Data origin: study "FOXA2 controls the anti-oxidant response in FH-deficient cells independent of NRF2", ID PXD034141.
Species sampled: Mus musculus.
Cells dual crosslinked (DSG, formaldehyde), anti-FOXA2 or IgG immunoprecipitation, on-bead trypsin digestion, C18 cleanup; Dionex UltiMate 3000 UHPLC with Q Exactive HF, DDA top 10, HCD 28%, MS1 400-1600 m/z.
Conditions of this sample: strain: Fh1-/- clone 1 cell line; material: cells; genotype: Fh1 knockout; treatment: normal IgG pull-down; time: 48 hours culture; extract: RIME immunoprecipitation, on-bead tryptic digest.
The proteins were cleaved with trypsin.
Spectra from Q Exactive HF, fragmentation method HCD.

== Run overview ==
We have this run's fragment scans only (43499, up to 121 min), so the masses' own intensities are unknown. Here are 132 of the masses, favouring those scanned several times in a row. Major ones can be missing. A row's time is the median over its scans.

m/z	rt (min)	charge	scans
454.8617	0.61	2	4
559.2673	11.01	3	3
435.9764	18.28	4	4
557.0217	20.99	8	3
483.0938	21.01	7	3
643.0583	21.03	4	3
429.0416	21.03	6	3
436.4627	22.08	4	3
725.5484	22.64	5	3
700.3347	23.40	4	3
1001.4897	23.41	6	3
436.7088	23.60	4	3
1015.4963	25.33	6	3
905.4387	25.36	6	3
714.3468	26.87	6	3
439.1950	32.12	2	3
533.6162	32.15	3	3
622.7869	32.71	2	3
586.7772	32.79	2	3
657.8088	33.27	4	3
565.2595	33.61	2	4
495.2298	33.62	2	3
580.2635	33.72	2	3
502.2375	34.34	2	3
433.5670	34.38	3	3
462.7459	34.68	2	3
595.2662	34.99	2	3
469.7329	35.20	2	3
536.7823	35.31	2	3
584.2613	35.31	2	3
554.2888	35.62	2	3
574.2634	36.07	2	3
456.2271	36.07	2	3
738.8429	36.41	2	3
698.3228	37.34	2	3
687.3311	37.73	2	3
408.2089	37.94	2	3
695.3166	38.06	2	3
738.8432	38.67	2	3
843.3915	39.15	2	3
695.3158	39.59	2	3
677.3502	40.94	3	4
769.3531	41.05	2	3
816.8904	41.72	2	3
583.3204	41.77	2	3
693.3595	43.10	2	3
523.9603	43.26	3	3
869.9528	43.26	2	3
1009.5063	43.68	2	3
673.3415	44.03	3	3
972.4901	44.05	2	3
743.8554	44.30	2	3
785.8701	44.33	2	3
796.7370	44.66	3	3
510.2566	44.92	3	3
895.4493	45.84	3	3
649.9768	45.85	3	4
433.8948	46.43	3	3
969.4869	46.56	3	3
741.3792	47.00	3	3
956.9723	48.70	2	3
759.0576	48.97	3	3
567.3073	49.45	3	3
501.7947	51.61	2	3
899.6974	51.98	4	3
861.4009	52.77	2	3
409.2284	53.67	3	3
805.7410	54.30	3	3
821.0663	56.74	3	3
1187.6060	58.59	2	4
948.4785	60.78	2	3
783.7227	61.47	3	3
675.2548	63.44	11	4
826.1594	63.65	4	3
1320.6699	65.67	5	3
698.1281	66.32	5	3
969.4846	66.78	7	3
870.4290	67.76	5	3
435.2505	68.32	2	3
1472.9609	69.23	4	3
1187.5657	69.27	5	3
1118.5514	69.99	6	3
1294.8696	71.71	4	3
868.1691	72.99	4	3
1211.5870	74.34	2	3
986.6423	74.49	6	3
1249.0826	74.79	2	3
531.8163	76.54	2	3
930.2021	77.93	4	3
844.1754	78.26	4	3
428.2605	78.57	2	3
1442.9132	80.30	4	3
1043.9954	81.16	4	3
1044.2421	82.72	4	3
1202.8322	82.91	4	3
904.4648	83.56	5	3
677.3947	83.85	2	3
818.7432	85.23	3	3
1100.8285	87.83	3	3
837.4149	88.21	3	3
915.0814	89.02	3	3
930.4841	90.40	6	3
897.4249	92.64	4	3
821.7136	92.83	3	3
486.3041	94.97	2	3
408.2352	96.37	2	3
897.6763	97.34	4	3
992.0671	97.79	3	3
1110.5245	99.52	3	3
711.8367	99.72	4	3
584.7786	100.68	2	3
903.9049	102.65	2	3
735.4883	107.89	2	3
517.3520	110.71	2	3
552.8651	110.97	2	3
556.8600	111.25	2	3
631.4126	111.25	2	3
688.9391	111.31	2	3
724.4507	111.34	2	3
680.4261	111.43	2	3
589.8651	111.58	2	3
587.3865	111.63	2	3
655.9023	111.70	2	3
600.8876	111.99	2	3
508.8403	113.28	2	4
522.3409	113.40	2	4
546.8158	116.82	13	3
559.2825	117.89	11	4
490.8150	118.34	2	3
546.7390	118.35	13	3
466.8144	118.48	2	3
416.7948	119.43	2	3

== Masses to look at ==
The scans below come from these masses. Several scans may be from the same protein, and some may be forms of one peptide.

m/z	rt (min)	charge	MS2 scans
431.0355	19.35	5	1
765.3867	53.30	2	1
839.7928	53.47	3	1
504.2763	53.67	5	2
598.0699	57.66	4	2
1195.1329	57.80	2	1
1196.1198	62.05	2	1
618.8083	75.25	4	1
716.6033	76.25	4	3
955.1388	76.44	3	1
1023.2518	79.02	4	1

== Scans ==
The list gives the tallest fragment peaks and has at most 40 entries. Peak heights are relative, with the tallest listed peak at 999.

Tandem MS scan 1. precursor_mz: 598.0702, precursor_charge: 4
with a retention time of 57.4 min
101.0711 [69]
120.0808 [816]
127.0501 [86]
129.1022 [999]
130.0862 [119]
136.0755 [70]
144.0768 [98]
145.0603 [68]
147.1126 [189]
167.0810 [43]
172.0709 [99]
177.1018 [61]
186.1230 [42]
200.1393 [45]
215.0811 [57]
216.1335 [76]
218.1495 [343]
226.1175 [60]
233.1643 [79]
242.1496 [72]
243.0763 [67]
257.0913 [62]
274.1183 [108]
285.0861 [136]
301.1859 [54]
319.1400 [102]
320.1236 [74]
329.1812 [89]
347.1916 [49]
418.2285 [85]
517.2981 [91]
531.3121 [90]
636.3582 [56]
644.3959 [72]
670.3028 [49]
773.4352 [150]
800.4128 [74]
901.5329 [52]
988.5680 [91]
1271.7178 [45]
Shortlist:
1. NGFIQSLKDDPSVSKEILAEAK, 99%
From: Immunoglobulin G-binding protein A (spa, P38507, Staphylococcus aureus), a common contaminant
Ions assigned:
ion	m/z
Q immonium	101.0711
F immonium	120.0808
y1-H2O	129.1022
y1-NH3	130.0862
a2	144.0768
y1	147.1126
b2	172.0709
y2-H2O	200.1393
int(SK)	216.1335
y2	218.1495
int(IQ)	242.1496
y8(3+)	301.1859
b3	319.1400
y3-H2O	329.1812
y3	347.1916
y4	418.2285
y5	531.3121
y12(2+)	636.3582
y6	644.3959
y7	773.4352
y8	901.5329
y9	988.5680
y12	1271.7178

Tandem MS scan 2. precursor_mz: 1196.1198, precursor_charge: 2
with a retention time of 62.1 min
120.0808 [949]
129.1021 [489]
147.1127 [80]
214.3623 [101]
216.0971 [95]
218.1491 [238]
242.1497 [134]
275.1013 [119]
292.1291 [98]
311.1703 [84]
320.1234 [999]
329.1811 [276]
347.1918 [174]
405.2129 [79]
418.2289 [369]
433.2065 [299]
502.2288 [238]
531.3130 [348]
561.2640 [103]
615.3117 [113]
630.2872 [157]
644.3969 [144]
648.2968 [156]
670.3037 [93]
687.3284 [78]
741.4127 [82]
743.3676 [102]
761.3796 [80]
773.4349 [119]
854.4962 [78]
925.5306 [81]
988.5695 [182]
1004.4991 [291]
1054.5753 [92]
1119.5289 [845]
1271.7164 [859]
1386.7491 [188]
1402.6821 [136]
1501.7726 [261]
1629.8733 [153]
Shortlist:
1. N[Deamidated]GFIQSLKDDPSVSKEILAEAK with an M+1 precursor, 90%
From: Immunoglobulin G-binding protein A (spa, P38507, Staphylococcus aureus), a common contaminant
Ions assigned:
ion	m/z
F immonium	120.0808
y1-H2O	129.1021
y1	147.1127
int(QS)	216.0971
y2	218.1491
int(IQ)	242.1497
a3	292.1291
b3	320.1234
y3-H2O	329.1811
y3	347.1918
a4	405.2129
y4	418.2289
b4	433.2065
y5	531.3130
b5	561.2640
b6-H2O	630.2872
y6	644.3969
b6	648.2968
b7-H2O	743.3676
b7	761.3796
y7	773.4349
y9	988.5695
b9	1004.4991
b10	1119.5289
y12	1271.7164
y13	1386.7491
b13	1402.6821
y14	1501.7726
y15	1629.8733

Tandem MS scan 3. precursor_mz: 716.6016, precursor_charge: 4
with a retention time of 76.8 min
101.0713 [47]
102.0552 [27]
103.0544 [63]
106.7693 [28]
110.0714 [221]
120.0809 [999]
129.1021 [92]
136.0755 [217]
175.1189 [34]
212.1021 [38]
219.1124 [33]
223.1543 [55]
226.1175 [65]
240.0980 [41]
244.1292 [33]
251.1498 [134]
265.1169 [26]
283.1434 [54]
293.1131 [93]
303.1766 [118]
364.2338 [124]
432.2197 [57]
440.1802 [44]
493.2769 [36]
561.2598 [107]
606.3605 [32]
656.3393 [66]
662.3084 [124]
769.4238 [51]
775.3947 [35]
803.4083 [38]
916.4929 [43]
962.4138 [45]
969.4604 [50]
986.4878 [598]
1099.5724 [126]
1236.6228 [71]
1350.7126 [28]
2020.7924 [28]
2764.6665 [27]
Shortlist:
1. FN[Deamidated]KEQQN[Deamidated]AFYEILHLPNLTEEQR, 30%
2. FN[Deamidated]KEQQ[Deamidated]NAFYEILHLPNLTEEQR, 15%
3. FN[Deamidated]KEQ[Deamidated]QNAFYEILHLPNLTEEQR, 15%
4. FNKEQQ[Deamidated]N[Deamidated]AFYEILHLPNLTEEQR, 10%
5. something unlisted, 30%
Same sequence; the site is what is uncertain.
From: Immunoglobulin G-binding protein A (spa, P38507, Staphylococcus aureus), a common contaminant, if the peptide is right
Ions assigned for the first candidate:
ion	m/z
Q immonium	101.0713
E immonium	102.0552
H immonium	110.0714
F immonium	120.0809
Y immonium	136.0755
y1	175.1189
int(PN)	212.1021
int(AF)	219.1124
int(LH-CO)	223.1543
int(N[Deamidated]K)	244.1292
int(LH)	251.1498
int(YE-CO)	265.1169
int(YE)	293.1131
y2	303.1766
int(ILH)	364.2338
y3	432.2197
int(FYE)	440.1802
int(EILH)	493.2769
y4	561.2598
y5	662.3084
y6	775.3947
b8	962.4138
y8-NH3	969.4604
y8	986.4878
y9	1099.5724
y10	1236.6228

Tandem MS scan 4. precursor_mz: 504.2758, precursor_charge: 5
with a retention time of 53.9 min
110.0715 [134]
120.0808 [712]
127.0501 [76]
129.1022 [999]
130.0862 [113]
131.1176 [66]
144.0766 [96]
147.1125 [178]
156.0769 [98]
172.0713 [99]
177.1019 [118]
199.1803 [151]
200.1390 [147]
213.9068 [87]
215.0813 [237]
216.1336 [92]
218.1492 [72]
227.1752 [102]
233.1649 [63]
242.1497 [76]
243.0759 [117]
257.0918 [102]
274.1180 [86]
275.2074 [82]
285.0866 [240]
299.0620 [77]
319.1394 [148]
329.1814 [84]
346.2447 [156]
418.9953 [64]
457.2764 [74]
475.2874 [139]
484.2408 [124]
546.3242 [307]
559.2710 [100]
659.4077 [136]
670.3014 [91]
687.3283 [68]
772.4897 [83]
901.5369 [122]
Against scan 1, this peptide measures about 128.09 Da heavier. Shared peaks include scan 1's b2, b3 and y1. Moved by the same mass: scan 1's y2 to 346.2447 (y3 here), y3 to 475.2874 (y4 here), y4 to 546.3242 (y5 here), y5 to 659.4077 (y6 here), y6 to 772.4897 (y7 here).
Shortlist:
1. NGFIQSLKDDPSVSKEILAEAKK, 90%
From: Immunoglobulin G-binding protein A (spa, P38507, Staphylococcus aureus), a common contaminant
Ions assigned:
ion	m/z
F immonium	120.0808
y1-H2O	129.1022
y1-NH3	130.0862
a2	144.0766
y1	147.1125
b2	172.0713
y2	275.2074
b3	319.1394
int(IQS)	329.1814
y3	346.2447
y4-H2O	457.2764
y4	475.2874
y5	546.3242
y6	659.4077
y7	772.4897
y8	901.5369

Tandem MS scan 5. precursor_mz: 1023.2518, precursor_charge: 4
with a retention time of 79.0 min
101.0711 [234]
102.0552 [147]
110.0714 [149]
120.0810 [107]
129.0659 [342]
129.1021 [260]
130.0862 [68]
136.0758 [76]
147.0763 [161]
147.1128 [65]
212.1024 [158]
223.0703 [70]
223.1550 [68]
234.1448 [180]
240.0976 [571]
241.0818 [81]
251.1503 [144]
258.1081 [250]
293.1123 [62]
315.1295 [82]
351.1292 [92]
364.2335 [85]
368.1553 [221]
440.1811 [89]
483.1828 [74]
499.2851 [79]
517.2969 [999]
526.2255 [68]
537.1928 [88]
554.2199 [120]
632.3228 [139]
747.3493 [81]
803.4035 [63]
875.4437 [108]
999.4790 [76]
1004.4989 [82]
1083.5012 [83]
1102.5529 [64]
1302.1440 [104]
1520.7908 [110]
Shortlist:
1. EQQN[Deamidated]AFYEILHLPNLTEEQRN[Deamidated]GFIQSLKDDPSVSK, 65%
2. EQQN[Deamidated]AFYEILHLPN[Deamidated]LTEEQRNGFIQSLKDDPSVSK, 10%
3. something unlisted, 25%
Same sequence; the site is what is uncertain.
From: Immunoglobulin G-binding protein A (spa, P38507, Staphylococcus aureus), a common contaminant, if the peptide is right
Ions assigned for the first candidate:
ion	m/z
Q immonium	101.0711
a1	102.0552
H immonium	110.0714
F immonium	120.0810
y1-H2O	129.1021
y1-NH3	130.0862
Y immonium	136.0758
y1	147.1128
int(PN)	212.1024
int(LH-CO)	223.1550
y2	234.1448
b2-H2O	240.0976
b2-NH3	241.0818
int(LH)	251.1503
b2	258.1081
int(YE)	293.1123
int(QN[Deamidated]A)	315.1295
int(ILH)	364.2335
b3-H2O	368.1553
int(FYE)	440.1811
b4-H2O	483.1828
y5-H2O	499.2851
y5	517.2969
b5-H2O	554.2199
y6	632.3228
y7	747.3493
y8	875.4437
y23(2+)	1302.1440
y14	1520.7908

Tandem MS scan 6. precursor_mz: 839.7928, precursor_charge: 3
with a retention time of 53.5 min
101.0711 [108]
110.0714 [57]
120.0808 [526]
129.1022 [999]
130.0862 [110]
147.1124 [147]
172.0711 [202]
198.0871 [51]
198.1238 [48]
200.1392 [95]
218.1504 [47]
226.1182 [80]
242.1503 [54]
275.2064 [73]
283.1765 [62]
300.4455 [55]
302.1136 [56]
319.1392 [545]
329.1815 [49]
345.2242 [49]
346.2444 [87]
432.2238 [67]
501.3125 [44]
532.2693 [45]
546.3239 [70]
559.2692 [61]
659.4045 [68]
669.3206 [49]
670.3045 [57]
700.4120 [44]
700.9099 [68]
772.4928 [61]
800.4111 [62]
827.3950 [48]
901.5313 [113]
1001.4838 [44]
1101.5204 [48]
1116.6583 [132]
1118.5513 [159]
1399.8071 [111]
The same neutral mass as scan 4, in a different charge state and at about the same time. The peaks in common include that scan's b3, y1, y2, y3, y5, y6, y7 and y8.
Shortlist:
1. NGFIQSLKDDPSVSKEILAEAKK, 99%
From: Immunoglobulin G-binding protein A (spa, P38507, Staphylococcus aureus), a common contaminant
Ions assigned:
ion	m/z
Q immonium	101.0711
F immonium	120.0808
y1-H2O	129.1022
y1-NH3	130.0862
y1	147.1124
b2	172.0711
int(AK)	200.1392
int(IQ)	242.1503
y2	275.2064
b3-NH3	302.1136
b3	319.1392
int(IQS)	329.1815
y3	346.2444
b4	432.2238
y5	546.3239
y6	659.4045
y13(2+)	700.4120
y13(2+) M+1	700.9099
y7	772.4928
b15-NH3(2+)	800.4111
y8	901.5313
b10-NH3	1101.5204
y10	1116.6583
b10	1118.5513
y13	1399.8071

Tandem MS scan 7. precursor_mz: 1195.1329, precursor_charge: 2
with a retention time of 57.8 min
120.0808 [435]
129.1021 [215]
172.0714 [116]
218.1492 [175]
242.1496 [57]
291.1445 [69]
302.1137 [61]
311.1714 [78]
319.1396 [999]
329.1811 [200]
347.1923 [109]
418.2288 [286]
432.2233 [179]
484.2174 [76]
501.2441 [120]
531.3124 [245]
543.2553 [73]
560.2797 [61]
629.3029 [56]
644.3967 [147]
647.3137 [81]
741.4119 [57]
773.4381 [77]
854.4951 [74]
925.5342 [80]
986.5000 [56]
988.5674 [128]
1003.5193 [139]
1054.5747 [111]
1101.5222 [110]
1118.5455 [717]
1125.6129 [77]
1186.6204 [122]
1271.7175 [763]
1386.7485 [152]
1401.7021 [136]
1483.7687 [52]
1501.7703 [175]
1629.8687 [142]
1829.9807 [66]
The same neutral mass as scan 1, at another charge and at about the same time. The peaks in common include that scan's y2, y3, y4, y5, y6, y7, y9 and y12.
Shortlist:
1. NGFIQSLKDDPSVSKEILAEAK, 99%
From: Immunoglobulin G-binding protein A (spa, P38507, Staphylococcus aureus), a common contaminant
Ions assigned:
ion	m/z
F immonium	120.0808
y1-H2O	129.1021
b2	172.0714
y2	218.1492
int(IQ)	242.1496
a3	291.1445
b3-NH3	302.1137
b3	319.1396
y3-H2O	329.1811
y3	347.1923
y4	418.2288
b4	432.2233
y5	531.3124
b5-NH3	543.2553
b5	560.2797
b6-H2O	629.3029
y6	644.3967
b6	647.3137
y7	773.4381
b9-NH3	986.5000
y9	988.5674
b9	1003.5193
b10-NH3	1101.5222
b10	1118.5455
parent-NH3(2+)	1186.6204
y12	1271.7175
y13	1386.7485
b13	1401.7021
y14-H2O	1483.7687
y14	1501.7703
y15	1629.8687
y17	1829.9807

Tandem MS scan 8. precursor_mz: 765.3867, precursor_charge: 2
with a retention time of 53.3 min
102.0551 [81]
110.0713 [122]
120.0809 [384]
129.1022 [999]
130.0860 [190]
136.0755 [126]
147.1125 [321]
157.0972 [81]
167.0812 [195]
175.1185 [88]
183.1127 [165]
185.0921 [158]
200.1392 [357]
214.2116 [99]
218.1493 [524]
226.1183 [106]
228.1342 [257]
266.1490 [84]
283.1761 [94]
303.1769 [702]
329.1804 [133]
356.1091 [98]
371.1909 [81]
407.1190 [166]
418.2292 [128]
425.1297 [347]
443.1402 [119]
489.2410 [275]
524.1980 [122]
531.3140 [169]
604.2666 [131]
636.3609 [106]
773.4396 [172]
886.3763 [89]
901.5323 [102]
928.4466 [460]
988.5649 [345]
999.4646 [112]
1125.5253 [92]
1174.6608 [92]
Against scan 7, the neutral mass is about 859.49 Da lighter. Shared peaks include scan 7's y2, y4, y5, y7 and y9.
Shortlist:
1. [Formyl]-DDPSVSKEILAEAK, 90%
From: Immunoglobulin G-binding protein A (spa, P38507, Staphylococcus aureus), a common contaminant
Ions assigned:
ion	m/z
E immonium	102.0551
y1-H2O	129.1022
y1-NH3	130.0860
y1	147.1125
y2-H2O	200.1392
y2	218.1493
y3-H2O	329.1804
b3	356.1091
int(PSVS)	371.1909
y4	418.2292
b4-H2O	425.1297
b4	443.1402
b5-H2O	524.1980
y5	531.3140
y12(2+)	636.3609
y7	773.4396
b8	886.3763
y8	901.5323
y9	988.5649
b9	999.4646
y11	1174.6608

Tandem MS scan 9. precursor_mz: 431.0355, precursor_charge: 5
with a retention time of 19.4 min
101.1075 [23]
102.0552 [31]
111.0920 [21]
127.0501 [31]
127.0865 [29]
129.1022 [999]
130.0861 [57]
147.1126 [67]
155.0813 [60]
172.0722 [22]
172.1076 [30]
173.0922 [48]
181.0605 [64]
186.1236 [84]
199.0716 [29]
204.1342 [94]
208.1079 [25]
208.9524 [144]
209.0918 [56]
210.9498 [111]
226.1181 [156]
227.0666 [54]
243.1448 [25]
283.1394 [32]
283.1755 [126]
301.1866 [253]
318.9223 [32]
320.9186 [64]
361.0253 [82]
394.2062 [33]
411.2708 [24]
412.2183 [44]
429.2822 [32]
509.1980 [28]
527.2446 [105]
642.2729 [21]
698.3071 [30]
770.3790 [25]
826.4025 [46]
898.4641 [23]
Shortlist:
1. KPGKEDGNKPGKEDNKKPGK, 90%
From: Immunoglobulin G-binding protein A (spa, P38507, Staphylococcus aureus), a common contaminant
Ions assigned:
ion	m/z
a1	101.1075
E immonium	102.0552
y1-H2O	129.1022
y1-NH3	130.0861
y1	147.1126
y2-H2O	186.1236
y2	204.1342
b3	283.1755
y3	301.1866
b4	411.2708
int(PGKE)	412.2183
y4	429.2822
int(PGKED)	527.2446
b8	826.4025
y8-NH3	898.4641

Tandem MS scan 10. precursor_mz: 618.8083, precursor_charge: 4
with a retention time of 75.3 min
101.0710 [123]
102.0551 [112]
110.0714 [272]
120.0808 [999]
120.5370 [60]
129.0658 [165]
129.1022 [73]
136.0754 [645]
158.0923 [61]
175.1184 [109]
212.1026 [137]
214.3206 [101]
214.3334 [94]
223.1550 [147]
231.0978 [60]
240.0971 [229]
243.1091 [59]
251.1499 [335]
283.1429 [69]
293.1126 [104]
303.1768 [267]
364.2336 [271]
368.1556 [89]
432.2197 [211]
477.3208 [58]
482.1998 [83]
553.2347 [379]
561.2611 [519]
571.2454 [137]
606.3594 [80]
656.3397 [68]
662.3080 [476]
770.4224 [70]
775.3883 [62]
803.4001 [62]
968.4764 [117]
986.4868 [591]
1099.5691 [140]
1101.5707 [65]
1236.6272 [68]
Shortlist:
1. EQQNAFYEILHLPNLTEEQR, 99%
From: Immunoglobulin G-binding protein A (spa, P38507, Staphylococcus aureus), a common contaminant
Ions assigned:
ion	m/z
Q immonium	101.0710
a1	102.0551
H immonium	110.0714
F immonium	120.0808
Y immonium	136.0754
y1-NH3	158.0923
y1	175.1184
int(PN)	212.1026
int(LH-CO)	223.1550
int(TE)	231.0978
b2-H2O	240.0971
int(QN)	243.1091
int(LH)	251.1499
int(YE)	293.1126
y2	303.1768
int(ILH)	364.2336
b3-H2O	368.1556
y3	432.2197
b4-H2O	482.1998
b5-H2O	553.2347
y4	561.2611
b5	571.2454
y5	662.3080
y6	775.3883
y8-H2O	968.4764
y8	986.4868
y9	1099.5691
y10	1236.6272

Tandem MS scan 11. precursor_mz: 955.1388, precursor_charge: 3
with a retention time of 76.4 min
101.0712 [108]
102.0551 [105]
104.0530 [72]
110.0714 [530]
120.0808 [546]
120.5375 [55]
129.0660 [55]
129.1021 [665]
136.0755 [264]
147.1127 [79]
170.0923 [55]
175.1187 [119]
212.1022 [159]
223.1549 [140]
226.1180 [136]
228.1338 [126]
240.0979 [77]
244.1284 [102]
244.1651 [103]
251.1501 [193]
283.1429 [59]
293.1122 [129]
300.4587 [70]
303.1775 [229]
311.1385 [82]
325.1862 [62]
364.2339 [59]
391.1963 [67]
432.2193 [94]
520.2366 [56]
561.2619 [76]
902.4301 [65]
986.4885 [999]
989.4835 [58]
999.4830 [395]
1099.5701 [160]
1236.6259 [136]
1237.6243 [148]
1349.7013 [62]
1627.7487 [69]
Shortlist:
1. FN[Deamidated]KEQQNAFYEILHLPNLTEEQR with an M+1 precursor, 65%
2. FN[Deamidated]KEQQN[Deamidated]AFYEILHLPNLTEEQR, 15%
3. FN[Deamidated]KEQQ[Deamidated]NAFYEILHLPNLTEEQR, 5%
4. something unlisted, 15%
From: Immunoglobulin G-binding protein A (spa, P38507, Staphylococcus aureus), a common contaminant
Ions assigned for the first candidate:
ion	m/z
Q immonium	101.0712
E immonium	102.0551
H immonium	110.0714
F immonium	120.0808
Y immonium	136.0755
y1	175.1187
int(PN)	212.1022
int(LH-CO)	223.1549
int(NL)	228.1338
int(N[Deamidated]K)	244.1284
int(LH)	251.1501
int(FY-CO)	283.1429
int(YE)	293.1122
y2	303.1775
int(FY)	311.1385
int(LPN)	325.1862
int(ILH)	364.2339
b3	391.1963
y3	432.2193
b4	520.2366
y4	561.2619
y8	986.4885
y9	1099.5701
y10	1236.6259
y10 M+1	1237.6243

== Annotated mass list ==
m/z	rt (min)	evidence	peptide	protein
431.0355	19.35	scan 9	KPGKEDGNKPGKEDNKKPGK	spa of Staphylococcus aureus, a contaminant
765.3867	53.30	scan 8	[Formyl]-DDPSVSKEILAEAK	spa of Staphylococcus aureus, a contaminant
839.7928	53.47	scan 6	NGFIQSLKDDPSVSKEILAEAKK	spa of Staphylococcus aureus, a contaminant
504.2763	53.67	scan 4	NGFIQSLKDDPSVSKEILAEAKK	spa of Staphylococcus aureus, a contaminant
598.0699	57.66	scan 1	NGFIQSLKDDPSVSKEILAEAK	spa of Staphylococcus aureus, a contaminant
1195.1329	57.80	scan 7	NGFIQSLKDDPSVSKEILAEAK	spa of Staphylococcus aureus, a contaminant
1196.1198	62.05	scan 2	N[Deamidated]GFIQSLKDDPSVSKEILAEAK with an M+1 precursor	spa of Staphylococcus aureus, a contaminant
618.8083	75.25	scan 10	EQQNAFYEILHLPNLTEEQR	spa of Staphylococcus aureus, a contaminant
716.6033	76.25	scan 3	FN[Deamidated]KEQQN[Deamidated]AFYEILHLPNLTEEQR (only a guess)	spa of Staphylococcus aureus, a contaminant, if the peptide is right
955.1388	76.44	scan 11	FN[Deamidated]KEQQNAFYEILHLPNLTEEQR with an M+1 precursor (modification uncertain)	spa of Staphylococcus aureus, a contaminant
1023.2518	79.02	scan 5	EQQN[Deamidated]AFYEILHLPNLTEEQRN[Deamidated]GFIQSLKDDPSVSK (uncertain)	spa of Staphylococcus aureus, a contaminant, if the peptide is right

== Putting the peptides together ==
- Scans 1, 2, 4, 6, 7, 8, 9, 10 and 11: 6 peptides of Immunoglobulin G-binding protein A (spa, P38507, Staphylococcus aureus), a common contaminant. These scans cover residues 274-319 and 341-360 of its 508 residues. Scans 3 and 5 may belong here too.